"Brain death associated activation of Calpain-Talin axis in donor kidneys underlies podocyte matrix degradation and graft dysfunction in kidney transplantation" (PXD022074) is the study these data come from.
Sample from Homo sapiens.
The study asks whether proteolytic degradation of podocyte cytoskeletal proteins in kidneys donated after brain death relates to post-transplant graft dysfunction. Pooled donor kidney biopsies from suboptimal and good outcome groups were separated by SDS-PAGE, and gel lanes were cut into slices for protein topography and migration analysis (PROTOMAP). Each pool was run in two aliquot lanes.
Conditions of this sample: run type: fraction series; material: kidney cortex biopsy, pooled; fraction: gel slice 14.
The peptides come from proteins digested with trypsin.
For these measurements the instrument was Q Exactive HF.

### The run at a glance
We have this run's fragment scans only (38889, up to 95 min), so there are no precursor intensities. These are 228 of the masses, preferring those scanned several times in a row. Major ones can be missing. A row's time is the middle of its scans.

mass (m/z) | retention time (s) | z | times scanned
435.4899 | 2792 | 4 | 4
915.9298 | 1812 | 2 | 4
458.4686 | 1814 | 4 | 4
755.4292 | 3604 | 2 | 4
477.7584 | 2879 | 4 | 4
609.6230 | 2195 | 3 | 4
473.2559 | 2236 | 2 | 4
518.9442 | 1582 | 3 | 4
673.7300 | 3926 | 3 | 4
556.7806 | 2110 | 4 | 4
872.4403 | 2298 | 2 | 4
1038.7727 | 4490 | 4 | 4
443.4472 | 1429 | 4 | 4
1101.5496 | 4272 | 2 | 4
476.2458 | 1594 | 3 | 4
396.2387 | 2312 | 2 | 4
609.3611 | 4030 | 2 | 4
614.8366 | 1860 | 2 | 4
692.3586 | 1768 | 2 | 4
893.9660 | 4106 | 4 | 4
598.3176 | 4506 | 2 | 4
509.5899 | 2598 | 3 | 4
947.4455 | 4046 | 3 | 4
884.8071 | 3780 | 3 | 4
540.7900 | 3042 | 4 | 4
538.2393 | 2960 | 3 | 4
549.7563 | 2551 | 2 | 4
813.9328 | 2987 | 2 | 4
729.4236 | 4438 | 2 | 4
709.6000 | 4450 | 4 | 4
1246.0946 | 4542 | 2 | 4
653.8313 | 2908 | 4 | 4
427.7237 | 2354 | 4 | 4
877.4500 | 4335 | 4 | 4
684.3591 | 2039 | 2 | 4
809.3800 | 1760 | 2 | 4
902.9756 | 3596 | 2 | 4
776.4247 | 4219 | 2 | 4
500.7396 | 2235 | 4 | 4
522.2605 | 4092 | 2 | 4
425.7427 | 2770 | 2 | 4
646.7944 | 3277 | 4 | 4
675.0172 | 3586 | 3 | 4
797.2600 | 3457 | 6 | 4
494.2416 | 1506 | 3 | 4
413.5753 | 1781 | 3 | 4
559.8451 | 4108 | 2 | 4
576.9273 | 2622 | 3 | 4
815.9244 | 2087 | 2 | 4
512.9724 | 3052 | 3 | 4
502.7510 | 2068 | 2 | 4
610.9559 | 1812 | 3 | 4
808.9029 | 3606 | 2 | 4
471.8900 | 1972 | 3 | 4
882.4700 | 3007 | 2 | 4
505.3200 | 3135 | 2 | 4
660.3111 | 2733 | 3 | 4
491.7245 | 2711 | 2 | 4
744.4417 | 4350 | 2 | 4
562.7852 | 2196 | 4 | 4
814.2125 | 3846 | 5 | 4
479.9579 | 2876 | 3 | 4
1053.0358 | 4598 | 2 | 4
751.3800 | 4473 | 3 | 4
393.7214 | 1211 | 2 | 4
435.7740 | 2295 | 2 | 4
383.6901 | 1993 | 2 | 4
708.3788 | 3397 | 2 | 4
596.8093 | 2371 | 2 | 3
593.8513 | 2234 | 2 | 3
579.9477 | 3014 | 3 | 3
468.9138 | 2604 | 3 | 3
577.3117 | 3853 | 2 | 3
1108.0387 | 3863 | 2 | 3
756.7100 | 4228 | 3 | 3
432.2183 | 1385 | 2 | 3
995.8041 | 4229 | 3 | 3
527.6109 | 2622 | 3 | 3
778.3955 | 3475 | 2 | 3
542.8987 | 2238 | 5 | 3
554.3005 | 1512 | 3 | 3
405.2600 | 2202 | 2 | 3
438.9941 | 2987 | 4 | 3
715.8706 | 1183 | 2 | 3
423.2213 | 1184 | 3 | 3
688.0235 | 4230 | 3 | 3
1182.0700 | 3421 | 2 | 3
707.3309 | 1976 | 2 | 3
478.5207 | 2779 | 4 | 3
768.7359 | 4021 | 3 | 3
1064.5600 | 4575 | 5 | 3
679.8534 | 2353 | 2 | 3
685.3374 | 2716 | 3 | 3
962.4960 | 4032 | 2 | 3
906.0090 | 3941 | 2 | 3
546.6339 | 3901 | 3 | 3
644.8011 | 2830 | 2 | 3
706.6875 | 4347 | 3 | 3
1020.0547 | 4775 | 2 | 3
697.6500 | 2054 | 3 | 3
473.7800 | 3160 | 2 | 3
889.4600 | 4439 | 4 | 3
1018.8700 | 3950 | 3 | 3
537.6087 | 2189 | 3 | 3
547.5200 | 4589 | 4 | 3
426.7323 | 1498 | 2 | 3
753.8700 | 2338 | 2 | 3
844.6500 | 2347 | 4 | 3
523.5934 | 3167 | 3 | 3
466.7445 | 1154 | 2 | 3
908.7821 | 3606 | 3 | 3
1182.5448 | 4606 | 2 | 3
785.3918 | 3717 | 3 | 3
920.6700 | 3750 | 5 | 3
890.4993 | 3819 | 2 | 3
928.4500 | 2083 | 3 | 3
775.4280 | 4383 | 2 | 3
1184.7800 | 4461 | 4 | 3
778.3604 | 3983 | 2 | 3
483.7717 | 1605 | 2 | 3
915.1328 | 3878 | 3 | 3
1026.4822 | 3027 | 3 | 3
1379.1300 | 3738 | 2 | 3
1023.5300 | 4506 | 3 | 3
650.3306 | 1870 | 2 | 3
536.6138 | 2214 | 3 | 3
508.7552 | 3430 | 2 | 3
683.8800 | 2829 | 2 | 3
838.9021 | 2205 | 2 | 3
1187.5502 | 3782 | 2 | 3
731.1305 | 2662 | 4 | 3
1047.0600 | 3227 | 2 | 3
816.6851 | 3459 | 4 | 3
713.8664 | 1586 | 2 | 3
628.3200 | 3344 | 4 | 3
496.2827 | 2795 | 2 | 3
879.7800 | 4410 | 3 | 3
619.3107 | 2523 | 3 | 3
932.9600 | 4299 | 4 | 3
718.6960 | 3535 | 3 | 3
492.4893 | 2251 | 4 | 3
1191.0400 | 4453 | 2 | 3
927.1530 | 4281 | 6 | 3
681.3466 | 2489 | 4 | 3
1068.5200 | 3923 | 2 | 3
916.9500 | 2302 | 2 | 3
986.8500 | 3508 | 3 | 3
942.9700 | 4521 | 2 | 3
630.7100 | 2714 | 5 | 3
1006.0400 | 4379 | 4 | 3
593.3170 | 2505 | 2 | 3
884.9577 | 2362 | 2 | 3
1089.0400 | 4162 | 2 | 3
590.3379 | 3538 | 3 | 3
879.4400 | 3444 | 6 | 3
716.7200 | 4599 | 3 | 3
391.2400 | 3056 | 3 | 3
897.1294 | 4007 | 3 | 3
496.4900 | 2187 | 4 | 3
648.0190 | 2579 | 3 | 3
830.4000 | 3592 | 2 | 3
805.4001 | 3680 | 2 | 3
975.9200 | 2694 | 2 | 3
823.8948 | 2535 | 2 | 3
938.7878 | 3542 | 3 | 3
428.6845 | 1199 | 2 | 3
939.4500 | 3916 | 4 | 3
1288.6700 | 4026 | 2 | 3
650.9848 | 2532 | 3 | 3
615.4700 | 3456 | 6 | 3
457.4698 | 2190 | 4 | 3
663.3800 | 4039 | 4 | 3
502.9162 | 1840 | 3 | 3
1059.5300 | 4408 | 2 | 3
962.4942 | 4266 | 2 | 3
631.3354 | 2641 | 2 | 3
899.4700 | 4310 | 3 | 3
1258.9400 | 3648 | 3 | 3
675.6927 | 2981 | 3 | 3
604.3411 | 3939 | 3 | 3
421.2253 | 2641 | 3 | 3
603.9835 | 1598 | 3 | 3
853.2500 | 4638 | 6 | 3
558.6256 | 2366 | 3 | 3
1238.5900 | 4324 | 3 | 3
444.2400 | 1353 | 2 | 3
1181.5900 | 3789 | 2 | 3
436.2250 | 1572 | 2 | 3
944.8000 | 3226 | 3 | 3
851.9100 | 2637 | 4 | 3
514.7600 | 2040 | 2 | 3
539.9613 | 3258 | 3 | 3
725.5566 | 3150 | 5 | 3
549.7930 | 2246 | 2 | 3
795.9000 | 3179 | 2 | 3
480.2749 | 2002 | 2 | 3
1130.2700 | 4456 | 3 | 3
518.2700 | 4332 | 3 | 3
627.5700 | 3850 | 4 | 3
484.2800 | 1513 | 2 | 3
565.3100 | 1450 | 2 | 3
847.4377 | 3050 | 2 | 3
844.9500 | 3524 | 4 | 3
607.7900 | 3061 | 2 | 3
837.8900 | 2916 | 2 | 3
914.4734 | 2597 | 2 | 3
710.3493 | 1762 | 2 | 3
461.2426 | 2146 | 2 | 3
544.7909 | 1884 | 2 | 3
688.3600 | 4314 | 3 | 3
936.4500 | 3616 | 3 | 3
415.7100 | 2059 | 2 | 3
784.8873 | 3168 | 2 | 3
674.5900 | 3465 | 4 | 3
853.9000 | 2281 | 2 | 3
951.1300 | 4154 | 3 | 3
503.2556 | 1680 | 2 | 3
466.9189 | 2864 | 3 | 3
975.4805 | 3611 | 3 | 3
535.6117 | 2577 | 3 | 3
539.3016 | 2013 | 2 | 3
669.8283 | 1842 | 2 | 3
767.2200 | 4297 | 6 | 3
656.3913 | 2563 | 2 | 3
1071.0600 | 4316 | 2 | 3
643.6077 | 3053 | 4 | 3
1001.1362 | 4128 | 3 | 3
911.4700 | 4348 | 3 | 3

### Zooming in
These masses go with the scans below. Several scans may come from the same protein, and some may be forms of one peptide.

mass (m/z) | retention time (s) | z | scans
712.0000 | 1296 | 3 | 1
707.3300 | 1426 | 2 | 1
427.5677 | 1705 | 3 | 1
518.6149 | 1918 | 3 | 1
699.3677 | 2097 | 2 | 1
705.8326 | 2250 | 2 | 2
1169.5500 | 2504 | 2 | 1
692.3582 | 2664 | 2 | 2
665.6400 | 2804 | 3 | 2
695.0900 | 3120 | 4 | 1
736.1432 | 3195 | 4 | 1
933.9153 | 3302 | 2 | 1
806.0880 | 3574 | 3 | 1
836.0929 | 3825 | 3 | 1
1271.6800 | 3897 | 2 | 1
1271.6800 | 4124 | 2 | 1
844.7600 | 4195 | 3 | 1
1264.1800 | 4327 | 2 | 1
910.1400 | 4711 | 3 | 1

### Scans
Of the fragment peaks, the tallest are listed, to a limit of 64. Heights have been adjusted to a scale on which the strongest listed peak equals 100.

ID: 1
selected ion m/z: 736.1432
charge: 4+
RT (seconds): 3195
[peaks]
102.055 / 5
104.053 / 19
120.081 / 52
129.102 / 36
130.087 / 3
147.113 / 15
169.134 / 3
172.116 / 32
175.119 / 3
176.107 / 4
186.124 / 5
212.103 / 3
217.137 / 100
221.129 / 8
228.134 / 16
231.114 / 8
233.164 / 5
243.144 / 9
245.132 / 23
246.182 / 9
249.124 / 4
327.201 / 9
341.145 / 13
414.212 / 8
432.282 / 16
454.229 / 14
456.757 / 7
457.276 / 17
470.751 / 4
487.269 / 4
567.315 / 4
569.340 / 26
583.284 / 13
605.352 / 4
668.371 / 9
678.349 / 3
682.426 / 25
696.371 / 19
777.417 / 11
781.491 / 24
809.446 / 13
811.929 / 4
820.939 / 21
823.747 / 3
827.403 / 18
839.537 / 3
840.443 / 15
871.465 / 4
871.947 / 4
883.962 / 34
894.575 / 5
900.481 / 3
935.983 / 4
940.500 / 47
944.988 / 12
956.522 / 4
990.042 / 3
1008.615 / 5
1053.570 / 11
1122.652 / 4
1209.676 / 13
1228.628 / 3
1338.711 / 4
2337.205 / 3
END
Interpretation: MIGGKPQDIIFTSGGTESNNLVIHSVVK (99%)
Source protein: Selenocysteine lyase (SCLY, Q96I15)
What each peak is: 217.137: a2, 120.081: immonium F, 940.500: b9, 129.102: y1-18, 569.340: y5, 682.426: y6, 781.491: y7, 245.132: b2, 820.939: y16(2+), 104.053: immonium M, 827.403: b8, 432.282: y4, 228.134: internal NL, 147.113: y1, 454.229: internal PQDI, 1209.676: y11, 341.145: internal PQD, 944.988: y18(2+), 1053.570: b10, 777.417: y15(2+), 243.144: internal GGK, 327.201: internal NLV, 246.182: y2, 221.129: internal FT-28, 231.114: internal FT-18, 414.212: b8(2+), 102.055: immonium E, 1008.615: y9, 186.124: internal GK, 894.575: y8, 487.269: b5, 1122.652: y10, 811.929: y16-18(2+), 249.124: internal FT, 567.315: internal PQDII, 470.751: b9(2+), 1338.711: y12, 605.352: y11(2+), 871.465: y17(2+), 935.983: y18-18(2+), 130.087: y1-17

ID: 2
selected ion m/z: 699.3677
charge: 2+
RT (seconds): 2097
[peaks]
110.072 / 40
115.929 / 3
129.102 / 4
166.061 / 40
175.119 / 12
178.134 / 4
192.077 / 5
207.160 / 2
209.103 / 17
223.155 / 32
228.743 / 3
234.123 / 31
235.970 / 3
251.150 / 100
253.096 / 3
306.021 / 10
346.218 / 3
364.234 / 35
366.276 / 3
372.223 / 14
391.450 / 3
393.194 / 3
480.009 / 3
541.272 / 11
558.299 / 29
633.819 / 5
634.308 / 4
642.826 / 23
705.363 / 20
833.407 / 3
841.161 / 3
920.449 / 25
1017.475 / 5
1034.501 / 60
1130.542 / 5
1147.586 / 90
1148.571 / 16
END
Interpretation: IHLNSQFPGTQR (99%)
Source protein: Selenocysteine lyase (SCLY, Q96I15)
What each peak is: 251.150: b2, 1147.586: y10, 1034.501: y9, 110.072: immonium H, 364.234: b3, 223.155: a2, 558.299: y5, 642.826: y11(2+), 705.363: y6, 175.119: y1, 541.272: y5-17, 1017.475: y9-17, 633.819: y11-18(2+), 634.308: y11-17(2+)

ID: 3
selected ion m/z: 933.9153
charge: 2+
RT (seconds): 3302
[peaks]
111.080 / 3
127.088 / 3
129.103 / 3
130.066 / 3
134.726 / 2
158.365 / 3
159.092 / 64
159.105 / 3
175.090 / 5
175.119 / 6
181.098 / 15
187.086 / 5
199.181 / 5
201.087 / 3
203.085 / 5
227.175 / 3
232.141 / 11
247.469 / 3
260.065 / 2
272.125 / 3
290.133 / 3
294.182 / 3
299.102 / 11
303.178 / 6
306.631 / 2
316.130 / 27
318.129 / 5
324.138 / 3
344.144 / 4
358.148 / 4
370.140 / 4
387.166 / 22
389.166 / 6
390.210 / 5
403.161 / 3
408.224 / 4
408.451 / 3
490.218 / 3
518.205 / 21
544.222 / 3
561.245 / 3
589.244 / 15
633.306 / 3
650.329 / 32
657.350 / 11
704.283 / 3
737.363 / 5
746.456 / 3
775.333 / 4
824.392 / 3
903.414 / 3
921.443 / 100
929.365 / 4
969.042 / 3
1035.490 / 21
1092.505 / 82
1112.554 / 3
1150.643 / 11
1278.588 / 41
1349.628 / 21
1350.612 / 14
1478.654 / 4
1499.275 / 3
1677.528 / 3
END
Interpretation: AMWEAWGNPSSPYSAGR (99%)
Source protein: Selenocysteine lyase (SCLY, Q96I15)
What each peak is: 921.443: y9, 1092.505: y11, 159.092: immonium W, 1278.588: y12, 650.329: y6, 316.130: internal WE, 387.166: internal WEA, 518.205: b4, 1349.628: y13, 1035.490: y10, 589.244: b5, 232.141: y2, 303.178: y3, 175.119: y1, 389.166: b3, 390.210: y4, 737.363: y7, 175.090: a2, 318.129: internal MW, 203.085: b2, 775.333: b6, 929.365: b8-17, 1478.654: y14, 272.125: internal PSS, 633.306: y6-17, 824.392: y8, 290.133: internal MW-28, 201.087: internal EA

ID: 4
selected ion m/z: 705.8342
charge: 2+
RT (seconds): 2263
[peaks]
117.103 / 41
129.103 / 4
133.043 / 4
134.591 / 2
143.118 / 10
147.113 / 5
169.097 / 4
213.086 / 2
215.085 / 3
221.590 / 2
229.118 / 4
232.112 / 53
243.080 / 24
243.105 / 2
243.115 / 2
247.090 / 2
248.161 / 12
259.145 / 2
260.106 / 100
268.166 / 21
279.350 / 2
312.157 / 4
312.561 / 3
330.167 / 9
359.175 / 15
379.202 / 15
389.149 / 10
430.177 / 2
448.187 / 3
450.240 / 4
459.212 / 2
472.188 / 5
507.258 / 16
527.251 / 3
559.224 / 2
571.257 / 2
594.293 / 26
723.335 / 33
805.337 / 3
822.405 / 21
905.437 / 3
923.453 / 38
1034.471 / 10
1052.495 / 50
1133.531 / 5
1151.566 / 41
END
Interpretation: VC(cam)VETVESGAMTK (99%)
Source protein: Isocitrate dehydrogenase [NADP], mitochondrial (IDH2, P48735)
What each peak is: 260.106: b2, 232.112: a2, 1052.495: y10, 1151.566: y11, 923.453: y9, 723.335: y7, 594.293: y6, 822.405: y8, 507.258: y5, 379.202: y3, 359.175: b3, 248.161: y2, 389.149: internal C(cam)VE, 330.167: internal VET, 147.113: y1, 129.103: y1-18, 133.043: immonium C(cam), 229.118: internal VE, 312.157: internal VET-18, 450.240: y4, 905.437: y9-18, 459.212: internal ETVE, 571.257: b5-18

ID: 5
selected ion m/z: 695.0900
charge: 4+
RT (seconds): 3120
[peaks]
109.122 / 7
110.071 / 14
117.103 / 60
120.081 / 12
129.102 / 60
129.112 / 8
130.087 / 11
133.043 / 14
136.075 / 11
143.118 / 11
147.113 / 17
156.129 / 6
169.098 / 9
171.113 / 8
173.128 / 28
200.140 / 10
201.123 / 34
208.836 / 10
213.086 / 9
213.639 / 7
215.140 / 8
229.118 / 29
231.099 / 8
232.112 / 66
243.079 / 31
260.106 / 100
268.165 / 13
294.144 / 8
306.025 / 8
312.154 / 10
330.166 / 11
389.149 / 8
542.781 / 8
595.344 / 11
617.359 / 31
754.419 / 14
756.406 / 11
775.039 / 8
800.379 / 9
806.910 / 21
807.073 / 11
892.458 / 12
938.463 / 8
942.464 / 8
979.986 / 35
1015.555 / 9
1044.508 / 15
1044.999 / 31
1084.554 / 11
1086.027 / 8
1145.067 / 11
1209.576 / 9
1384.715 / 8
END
Interpretation: VC(cam)VETVESGAMTKDLAGC(cam)IHGLSNVK with an M+2 precursor (90%)
Source protein: Isocitrate dehydrogenase [NADP], mitochondrial (IDH2, P48735)
What each peak is: 260.106: b2, 232.112: a2, 129.102: y1-18, 979.986: y19(2+), 617.359: y6, 147.113: y1, 1044.508: y20(2+), 110.071: immonium H, 754.419: y7, 133.043: immonium C(cam), 130.087: y1-17, 756.406: y14(2+), 330.166: internal VET, 1084.554: y10, 312.154: internal VET-18, 389.149: internal C(cam)VE, 542.781: y10(2+)

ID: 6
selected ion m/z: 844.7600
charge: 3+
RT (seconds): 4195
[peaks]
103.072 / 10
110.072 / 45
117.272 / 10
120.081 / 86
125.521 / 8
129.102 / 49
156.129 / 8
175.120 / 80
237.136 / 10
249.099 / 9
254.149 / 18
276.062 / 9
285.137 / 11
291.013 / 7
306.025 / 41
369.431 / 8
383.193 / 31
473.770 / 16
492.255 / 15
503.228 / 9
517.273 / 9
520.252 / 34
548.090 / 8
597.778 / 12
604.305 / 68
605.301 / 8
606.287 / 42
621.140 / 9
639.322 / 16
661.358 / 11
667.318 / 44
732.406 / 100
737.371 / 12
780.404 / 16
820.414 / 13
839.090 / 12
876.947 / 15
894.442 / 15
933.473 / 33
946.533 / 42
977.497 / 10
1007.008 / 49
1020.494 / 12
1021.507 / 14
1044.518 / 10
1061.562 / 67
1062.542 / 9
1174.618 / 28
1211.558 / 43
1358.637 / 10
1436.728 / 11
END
Interpretation: (+26)-LNEHFLNTTDFLDTIKSNLDR (80%)
Source protein: Isocitrate dehydrogenase [NADP], mitochondrial (IDH2, P48735), if the peptide is right
What each peak is: 732.406: y6, 120.081: immonium F, 175.120: y1, 604.305: y5, 1061.562: y9, 1007.008: y17(2+), 110.072: immonium H, 667.318: b5, 1211.558: b10, 606.287: b10(2+), 946.533: y8, 520.252: b4, 933.473: y16(2+), 383.193: b3, 254.149: b2, 639.322: a5, 473.770: y8(2+), 780.404: b6, 492.255: a4, 876.947: y15(2+), 894.442: b7, 597.778: b10-17(2+), 839.090: precursor-17(3+), 661.358: y11(2+), 1436.728: y12, 1358.637: b11, 977.497: b8-18, 1044.518: y9-17, 517.273: y4, 503.228: b4-17

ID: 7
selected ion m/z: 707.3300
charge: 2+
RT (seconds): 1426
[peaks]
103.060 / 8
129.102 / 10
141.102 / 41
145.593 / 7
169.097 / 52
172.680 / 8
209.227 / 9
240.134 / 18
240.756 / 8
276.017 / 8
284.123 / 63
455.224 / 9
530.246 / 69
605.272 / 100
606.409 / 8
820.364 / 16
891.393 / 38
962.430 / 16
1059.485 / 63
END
Interpretation: DAPAPAASQPSGC(cam)GK (90%)
Source protein: Selenocysteine lyase (SCLY, Q96I15)
What each peak is: 605.272: y6, 530.246: y11(2+), 1059.485: y11, 284.123: b3, 169.097: internal AP, 141.102: internal AP-28, 891.393: y9, 240.134: internal APA, 820.364: y8, 962.430: y10, 129.102: y1-18, 455.224: internal PAASQ

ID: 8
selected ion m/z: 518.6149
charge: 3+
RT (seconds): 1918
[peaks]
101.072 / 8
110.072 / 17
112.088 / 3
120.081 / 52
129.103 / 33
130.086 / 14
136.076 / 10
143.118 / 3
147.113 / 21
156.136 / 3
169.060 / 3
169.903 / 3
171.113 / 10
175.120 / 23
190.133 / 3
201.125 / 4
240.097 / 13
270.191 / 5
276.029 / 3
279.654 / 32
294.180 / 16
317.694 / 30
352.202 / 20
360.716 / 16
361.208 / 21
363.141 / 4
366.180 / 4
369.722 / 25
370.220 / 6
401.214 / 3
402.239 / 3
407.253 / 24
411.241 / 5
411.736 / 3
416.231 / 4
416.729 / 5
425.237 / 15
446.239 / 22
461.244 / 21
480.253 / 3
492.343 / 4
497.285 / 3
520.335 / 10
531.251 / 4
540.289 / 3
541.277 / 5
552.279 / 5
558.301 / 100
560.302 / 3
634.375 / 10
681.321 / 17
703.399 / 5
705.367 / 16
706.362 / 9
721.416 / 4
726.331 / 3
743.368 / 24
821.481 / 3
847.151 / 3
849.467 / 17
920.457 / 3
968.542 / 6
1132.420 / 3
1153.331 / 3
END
Compared with scan 2, the neutral mass is about 156.10 Da heavier. The peaks in common include scan 2's y1, y5 and y6. Shifted by that mass: scan 2's b2 to 407.253 (b3 here), b3 to 520.335 (b4 here).
Interpretation: RIHLNSQFPGTQR (99%)
Source protein: Selenocysteine lyase (SCLY, Q96I15)
What each peak is: 558.301: y5, 120.081: immonium F, 279.654: y5(2+), 317.694: b5(2+), 407.253: b3, 175.120: y1, 361.208: b6(2+), 461.244: y4, 352.202: b6-18(2+), 110.072: immonium H, 849.467: b7, 705.367: y6, 425.237: b7(2+), 520.335: b4, 634.375: b5, 101.072: immonium Q, 703.399: b6-18, 416.729: b7-17(2+), 270.191: b2, 541.277: y5-17, 721.416: b6, 416.231: b7-18(2+), 492.343: a4, 112.088: immonium R-17, 920.457: y8, 540.289: y5-18

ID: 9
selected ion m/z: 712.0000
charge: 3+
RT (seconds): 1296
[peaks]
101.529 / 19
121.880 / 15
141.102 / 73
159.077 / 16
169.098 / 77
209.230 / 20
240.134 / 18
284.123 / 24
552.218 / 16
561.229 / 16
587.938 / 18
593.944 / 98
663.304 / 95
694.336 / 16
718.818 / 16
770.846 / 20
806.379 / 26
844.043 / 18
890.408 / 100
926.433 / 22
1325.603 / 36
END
Relative to scan 7, this peptide measures about 720.33 Da heavier. Recurring here: that scan's b3. Shifted by that mass, divided by the ion's charge: that scan's y6 to 1325.603 (y12 here), y11(2+) to 890.408 (y17(2+) here).
Interpretation: DAPAPAASQPSGC(cam)GKHNSPER (90%)
Source protein: Selenocysteine lyase (SCLY, Q96I15)
What each peak is: 890.408: y17(2+), 663.304: y12(2+), 169.098: internal AP, 141.102: internal AP-28, 1325.603: y12, 806.379: y15(2+), 284.123: b3, 770.846: y14(2+), 240.134: internal APA, 159.077: a2, 718.818: y13-17(2+)

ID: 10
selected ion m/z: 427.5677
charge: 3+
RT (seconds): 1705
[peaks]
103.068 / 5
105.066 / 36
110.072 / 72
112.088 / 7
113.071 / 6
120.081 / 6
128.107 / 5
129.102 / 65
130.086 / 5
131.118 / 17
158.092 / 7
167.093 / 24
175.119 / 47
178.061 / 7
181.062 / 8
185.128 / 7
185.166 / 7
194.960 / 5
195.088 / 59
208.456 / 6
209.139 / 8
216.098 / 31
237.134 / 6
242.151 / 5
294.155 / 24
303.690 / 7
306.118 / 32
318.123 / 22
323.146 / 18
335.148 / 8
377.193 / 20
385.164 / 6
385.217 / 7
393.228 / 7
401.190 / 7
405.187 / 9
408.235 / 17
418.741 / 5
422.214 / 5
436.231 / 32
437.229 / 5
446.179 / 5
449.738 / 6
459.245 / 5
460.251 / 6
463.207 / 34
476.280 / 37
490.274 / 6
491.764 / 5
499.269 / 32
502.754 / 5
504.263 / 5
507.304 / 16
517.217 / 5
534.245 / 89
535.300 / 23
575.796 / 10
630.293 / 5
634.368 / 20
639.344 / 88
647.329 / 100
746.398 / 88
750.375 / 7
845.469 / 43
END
Interpretation: LQGHVVLAQC(cam)R (99%)
Source protein: Selenocysteine lyase (SCLY, Q96I15)
What each peak is: 647.329: y5, 534.245: y4, 746.398: y6, 110.072: immonium H, 195.088: internal GH, 175.119: y1, 845.469: y7, 463.207: y3, 436.231: b4, 294.155: internal GHV, 167.093: internal GH-28, 535.300: b5, 318.123: y2-17, 634.368: b6, 323.146: internal QGH, 408.235: a4, 507.304: a5, 575.796: y10-17(2+), 335.148: y2, 209.139: internal HV-28, 112.088: immonium R-17, 158.092: y1-17, 185.128: internal LA, 237.134: internal HV, 446.179: y3-17, 517.217: y4-17, 491.764: y8(2+), 242.151: b2, 422.214: internal QGHV

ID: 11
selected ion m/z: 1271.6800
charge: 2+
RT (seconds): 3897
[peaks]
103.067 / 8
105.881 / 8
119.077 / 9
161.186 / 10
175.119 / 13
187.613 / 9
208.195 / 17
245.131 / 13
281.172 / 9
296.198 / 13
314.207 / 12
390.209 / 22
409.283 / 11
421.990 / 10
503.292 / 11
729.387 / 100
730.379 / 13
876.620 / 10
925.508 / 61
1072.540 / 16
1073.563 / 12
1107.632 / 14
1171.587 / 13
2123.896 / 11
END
Interpretation: LVTIMLANNETGIVM(ox)PVPEISQR with an M+1 precursor (80%)
Source protein: Selenocysteine lyase (SCLY, Q96I15), if the peptide is right
What each peak is: 729.387: y6, 925.508: y8, 390.209: y3, 1072.540: y9, 296.198: b3-18, 175.119: y1, 245.131: internal IM, 314.207: b3, 409.283: b4-18, 503.292: y4

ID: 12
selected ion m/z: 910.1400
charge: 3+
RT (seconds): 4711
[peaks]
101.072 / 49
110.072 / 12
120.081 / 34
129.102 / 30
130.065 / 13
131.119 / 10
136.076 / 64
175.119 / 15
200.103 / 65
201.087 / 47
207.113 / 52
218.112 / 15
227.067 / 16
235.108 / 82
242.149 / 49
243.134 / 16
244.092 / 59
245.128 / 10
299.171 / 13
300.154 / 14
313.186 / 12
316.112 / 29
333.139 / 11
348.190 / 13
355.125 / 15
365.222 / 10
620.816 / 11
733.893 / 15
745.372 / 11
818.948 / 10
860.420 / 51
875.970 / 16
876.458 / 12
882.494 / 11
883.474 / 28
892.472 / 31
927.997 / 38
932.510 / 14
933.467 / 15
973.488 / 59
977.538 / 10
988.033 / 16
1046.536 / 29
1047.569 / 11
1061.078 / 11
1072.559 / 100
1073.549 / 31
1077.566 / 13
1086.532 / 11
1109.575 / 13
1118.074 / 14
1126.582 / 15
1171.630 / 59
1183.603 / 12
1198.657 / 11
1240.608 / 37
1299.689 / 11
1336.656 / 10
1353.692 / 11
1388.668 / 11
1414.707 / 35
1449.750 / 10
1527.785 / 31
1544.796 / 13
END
Interpretation: STTRAEVDLVVQDLKQAVAQ(deam)LEDQA (80%) / STTRAEVDLVVQDLKQAVAQLEDQA with an M+1 precursor (10%)
The extra dalton could be deamidation or an isotope peak.
Source protein: Selenocysteine lyase (SCLY, Q96I15)
What each peak is (first sequence): 1072.559: b10, 200.103: y2-18, 973.488: b9, 1171.630: b11, 860.420: b8, 242.149: internal AVA, 101.072: immonium Q, 201.087: y2-17, 927.997: b17(2+), 1414.707: b13, 1527.785: b14, 892.472: b16(2+), 316.112: y3-17, 883.474: b16-18(2+), 218.112: y2, 300.154: internal AEV, 1077.566: b20(2+), 299.171: internal QAV, 1183.603: y11-18, 333.139: y3, 1299.689: b12, 745.372: b7, 977.538: b18(2+)

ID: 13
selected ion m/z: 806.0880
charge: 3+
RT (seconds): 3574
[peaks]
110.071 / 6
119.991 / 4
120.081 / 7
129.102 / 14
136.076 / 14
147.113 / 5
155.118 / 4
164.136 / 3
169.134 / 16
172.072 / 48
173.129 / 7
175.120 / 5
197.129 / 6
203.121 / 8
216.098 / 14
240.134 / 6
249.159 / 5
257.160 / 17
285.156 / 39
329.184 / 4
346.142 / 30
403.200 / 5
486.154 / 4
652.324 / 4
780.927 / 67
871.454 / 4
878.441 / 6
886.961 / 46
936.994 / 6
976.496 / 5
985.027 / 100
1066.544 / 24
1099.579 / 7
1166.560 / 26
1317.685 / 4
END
Interpretation: GNIYPVPDSRFPFLGVHFTPR (90%)
Source protein: L-2-hydroxyglutarate dehydrogenase, mitochondrial (L2HGDH, Q9H9P8)
What each peak is: 985.027: y17(2+), 780.927: y13(2+), 172.072: b2, 886.961: y15(2+), 285.156: b3, 1066.544: y18(2+), 257.160: a3, 169.134: internal PV-28, 136.076: immonium Y, 120.081: immonium F, 878.441: y15-17(2+), 110.071: immonium H, 197.129: internal PV, 976.496: y17-17(2+), 175.120: y1, 871.454: b16-18(2+), 1317.685: y11

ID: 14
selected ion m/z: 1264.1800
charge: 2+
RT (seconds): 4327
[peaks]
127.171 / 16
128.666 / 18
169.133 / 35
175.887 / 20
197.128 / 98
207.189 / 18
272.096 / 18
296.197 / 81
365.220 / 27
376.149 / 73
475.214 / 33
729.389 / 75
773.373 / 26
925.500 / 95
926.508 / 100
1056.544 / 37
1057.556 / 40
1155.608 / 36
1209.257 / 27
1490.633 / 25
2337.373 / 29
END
Interpretation: LVTIMLANNETGIVMPVPEISQR with an M+2 precursor (45%) / LVTIMLANN(deam)ETGIVMPVPEISQR with an M+1 precursor (5%) / LVTIMLAN(deam)NETGIVMPVPEISQR with an M+1 precursor (5%)
The extra dalton could be deamidation or an isotope peak.
Source protein: Selenocysteine lyase (SCLY, Q96I15), if the peptide is right
What each peak is (first sequence): 926.508: y8 iso1, 925.500: y8, 296.197: b3-18, 729.389: y6, 1057.556: y9 iso1, 1056.544: y9, 1155.608: y10

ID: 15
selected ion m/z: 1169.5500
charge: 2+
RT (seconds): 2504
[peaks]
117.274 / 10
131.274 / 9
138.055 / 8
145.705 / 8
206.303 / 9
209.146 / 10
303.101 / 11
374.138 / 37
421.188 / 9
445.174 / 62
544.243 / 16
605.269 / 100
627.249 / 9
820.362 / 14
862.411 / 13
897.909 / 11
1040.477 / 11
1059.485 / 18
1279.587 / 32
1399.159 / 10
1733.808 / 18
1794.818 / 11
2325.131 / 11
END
Against scan 7, this peptide measures about 924.44 Da heavier. Recurring here: scan 7's y6, y8 and y11.
Interpretation: (ac)-MEAAVAPGRDAPAPAASQPSGC(cam)GK (90%)
Source protein: Selenocysteine lyase (SCLY, Q96I15)
What each peak is: 605.269: y6, 445.174: b4, 374.138: b3, 1059.485: y11, 1733.808: b18, 544.243: b5, 820.362: y8, 862.411: y18(2+), 1040.477: b10, 303.101: b2, 421.188: y4

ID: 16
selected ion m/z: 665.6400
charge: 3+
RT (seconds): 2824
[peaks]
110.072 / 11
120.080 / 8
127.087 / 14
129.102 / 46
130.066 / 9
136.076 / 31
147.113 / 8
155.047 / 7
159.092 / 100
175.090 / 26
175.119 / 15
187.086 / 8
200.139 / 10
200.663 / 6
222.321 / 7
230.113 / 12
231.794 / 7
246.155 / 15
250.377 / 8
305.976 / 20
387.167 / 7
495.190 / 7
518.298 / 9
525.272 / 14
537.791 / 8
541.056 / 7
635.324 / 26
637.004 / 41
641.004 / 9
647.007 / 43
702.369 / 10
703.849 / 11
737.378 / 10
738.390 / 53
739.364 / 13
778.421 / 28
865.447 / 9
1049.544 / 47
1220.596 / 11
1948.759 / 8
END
Against scan 3, the neutral mass is about 128.08 Da heavier. Moved by the same mass: that scan's y4 to 518.298 (y5 here), y6 to 778.421 (y7 here), y7 to 865.447 (y8 here), y9 to 1049.544 (y10 here), y11 to 1220.596 (y12 here).
Interpretation: AMWEAWGNPSSPYSAGRK (90%)
Source protein: Selenocysteine lyase (SCLY, Q96I15)
What each peak is: 159.092: immonium W, 1049.544: y10, 129.102: y1-18, 136.076: immonium Y, 778.421: y7, 175.090: a2, 525.272: y10(2+), 739.364: y14(2+), 703.849: y13(2+), 1220.596: y12, 518.298: y5, 865.447: y8, 147.113: y1, 387.167: internal WEA

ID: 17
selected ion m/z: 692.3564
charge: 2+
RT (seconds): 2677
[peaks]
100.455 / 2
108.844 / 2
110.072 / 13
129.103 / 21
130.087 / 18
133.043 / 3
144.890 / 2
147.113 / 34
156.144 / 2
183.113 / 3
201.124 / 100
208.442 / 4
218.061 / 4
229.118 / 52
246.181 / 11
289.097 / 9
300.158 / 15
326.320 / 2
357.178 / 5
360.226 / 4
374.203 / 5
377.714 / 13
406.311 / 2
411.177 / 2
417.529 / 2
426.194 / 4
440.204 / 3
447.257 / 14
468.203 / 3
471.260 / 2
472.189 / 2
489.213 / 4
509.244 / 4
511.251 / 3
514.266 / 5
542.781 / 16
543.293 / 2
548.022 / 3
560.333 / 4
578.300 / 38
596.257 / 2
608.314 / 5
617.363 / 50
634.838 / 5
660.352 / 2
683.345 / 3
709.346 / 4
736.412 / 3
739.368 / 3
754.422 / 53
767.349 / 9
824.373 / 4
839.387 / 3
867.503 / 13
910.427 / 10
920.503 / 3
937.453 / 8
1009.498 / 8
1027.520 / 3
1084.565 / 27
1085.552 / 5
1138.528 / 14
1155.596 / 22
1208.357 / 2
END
Interpretation: DLAGC(cam)IHGLSNVK (99%)
Source protein: Isocitrate dehydrogenase [NADP], mitochondrial (IDH2, P48735)
What each peak is: 201.124: a2, 754.422: y7, 229.118: b2, 617.363: y6, 578.300: y11(2+), 147.113: y1, 1084.565: y10, 1155.596: y11, 129.103: y1-18, 130.087: y1-17, 542.781: y10(2+), 300.158: b3, 447.257: y4, 1138.528: b11, 110.072: immonium H, 377.714: y7(2+), 867.503: y8, 246.181: y2, 289.097: internal AGC(cam), 767.349: b7, 937.453: b9, 357.178: b4, 514.266: y9(2+), 634.838: y12(2+), 824.373: b8, 360.226: y3, 560.333: y5, 218.061: internal GC(cam), 133.043: immonium C(cam), 1027.520: y9, 468.203: internal GC(cam)IH, 736.412: y7-18, 683.345: precursor-18(2+)

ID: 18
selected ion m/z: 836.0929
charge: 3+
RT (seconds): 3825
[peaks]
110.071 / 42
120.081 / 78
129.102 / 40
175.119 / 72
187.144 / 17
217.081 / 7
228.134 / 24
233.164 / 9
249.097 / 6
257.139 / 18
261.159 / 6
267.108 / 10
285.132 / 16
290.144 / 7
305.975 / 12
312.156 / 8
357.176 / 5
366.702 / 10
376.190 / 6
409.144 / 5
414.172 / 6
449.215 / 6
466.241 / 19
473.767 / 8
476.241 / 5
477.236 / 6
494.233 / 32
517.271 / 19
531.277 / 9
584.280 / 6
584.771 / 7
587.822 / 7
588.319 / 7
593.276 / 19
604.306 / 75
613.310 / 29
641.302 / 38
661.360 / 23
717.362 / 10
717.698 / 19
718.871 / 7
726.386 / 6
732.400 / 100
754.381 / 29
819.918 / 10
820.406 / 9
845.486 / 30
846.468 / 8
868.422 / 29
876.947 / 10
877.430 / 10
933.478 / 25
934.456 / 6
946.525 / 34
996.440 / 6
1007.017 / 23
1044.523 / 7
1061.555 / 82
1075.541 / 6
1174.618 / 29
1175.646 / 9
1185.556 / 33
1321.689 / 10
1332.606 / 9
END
Interpretation: LNEHFLNTTDFLDTIKSNLDR (99%)
Source protein: Isocitrate dehydrogenase [NADP], mitochondrial (IDH2, P48735)
What each peak is: 732.400: y6, 1061.555: y9, 120.081: immonium F, 604.306: y5, 175.119: y1, 110.071: immonium H, 641.302: b5, 946.525: y8, 1185.556: b10, 494.233: b4, 845.486: y7, 613.310: a5, 868.422: b7, 754.381: b6, 933.478: y16(2+), 228.134: b2, 661.360: y11(2+), 1007.017: y17(2+), 466.241: a4, 717.698: y18(3+) iso1, 517.271: y4, 593.276: b10(2+), 257.139: internal HF-28, 285.132: internal HF, 1321.689: y11, 819.918: y14(2+), 366.702: y6(2+), 717.362: y18(3+), 267.108: internal EH, 876.947: y15(2+), 1332.606: b11, 233.164: internal FL-28, 531.277: y9(2+), 312.156: b5-18(2+), 473.767: y8(2+), 217.081: internal TD, 290.144: y2, 588.319: y10(2+) iso1, 587.822: y10(2+), 1044.523: y9-17, 718.871: y12(2+), 584.771: b10-17(2+), 584.280: b10-18(2+), 1075.541: y18(2+), 726.386: a6, 261.159: internal FL, 249.097: internal EH-18, 414.172: internal EHF, 477.236: internal TDFL, 476.241: b8-18(2+), 357.176: b3

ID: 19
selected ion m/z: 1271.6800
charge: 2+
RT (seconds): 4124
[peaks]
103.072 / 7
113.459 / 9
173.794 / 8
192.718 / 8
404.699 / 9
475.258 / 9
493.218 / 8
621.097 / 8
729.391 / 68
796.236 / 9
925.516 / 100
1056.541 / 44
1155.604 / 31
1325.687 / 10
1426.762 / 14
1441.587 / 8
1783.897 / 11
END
Interpretation: LVTIM(ox)LANNETGIVMPVPEISQR with an M+1 precursor (90%)
Source protein: Selenocysteine lyase (SCLY, Q96I15)
What each peak is: 925.516: y8, 729.391: y6, 1056.541: y9, 1155.604: y10, 1426.762: y13, 1783.897: y16, 475.258: internal TIM(ox)L

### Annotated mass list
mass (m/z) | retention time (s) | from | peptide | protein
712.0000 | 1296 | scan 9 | DAPAPAASQPSGC(cam)GKHNSPER | SCLY
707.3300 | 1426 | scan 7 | DAPAPAASQPSGC(cam)GK | SCLY
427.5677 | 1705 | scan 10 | LQGHVVLAQC(cam)R | SCLY
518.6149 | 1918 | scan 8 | RIHLNSQFPGTQR | SCLY
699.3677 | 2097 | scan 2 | IHLNSQFPGTQR | SCLY
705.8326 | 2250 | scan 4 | VC(cam)VETVESGAMTK | IDH2
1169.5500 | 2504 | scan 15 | (ac)-MEAAVAPGRDAPAPAASQPSGC(cam)GK | SCLY
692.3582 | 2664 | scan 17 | DLAGC(cam)IHGLSNVK | IDH2
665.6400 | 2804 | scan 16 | AMWEAWGNPSSPYSAGRK | SCLY
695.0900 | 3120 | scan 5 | VC(cam)VETVESGAMTKDLAGC(cam)IHGLSNVK with an M+2 precursor | IDH2
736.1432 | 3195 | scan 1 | MIGGKPQDIIFTSGGTESNNLVIHSVVK | SCLY
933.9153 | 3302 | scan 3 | AMWEAWGNPSSPYSAGR | SCLY
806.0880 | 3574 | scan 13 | GNIYPVPDSRFPFLGVHFTPR | L2HGDH
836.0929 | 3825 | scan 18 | LNEHFLNTTDFLDTIKSNLDR | IDH2
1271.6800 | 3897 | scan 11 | LVTIMLANNETGIVM(ox)PVPEISQR with an M+1 precursor (uncertain) | SCLY, if the peptide is right
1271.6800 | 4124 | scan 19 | LVTIM(ox)LANNETGIVMPVPEISQR with an M+1 precursor | SCLY
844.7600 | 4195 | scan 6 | (+26)-LNEHFLNTTDFLDTIKSNLDR (uncertain) | IDH2, if the peptide is right
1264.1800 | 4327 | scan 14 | LVTIMLANNETGIVMPVPEISQR with an M+2 precursor (only a guess) | SCLY, if the peptide is right
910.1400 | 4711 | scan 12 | STTRAEVDLVVQDLKQAVAQ(deam)LEDQA (uncertain) | SCLY

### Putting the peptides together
- Scans 1, 2, 3, 7, 8, 9, 10, 12, 15, 16 and 19: 11 peptides of Selenocysteine lyase (SCLY, Q96I15). These scans cover residues 1-30, 53-70, 85-112, 190-212, 342-354, 368-378 and 421-445 of its 445 residues. Scans 11 and 14 may belong here too.
- Scans 4, 5, 17 and 18: 4 peptides of Isocitrate dehydrogenase [NADP], mitochondrial (IDH2, P48735). These scans cover residues 401-447 of its 452 residues. Scan 6 may belong here too.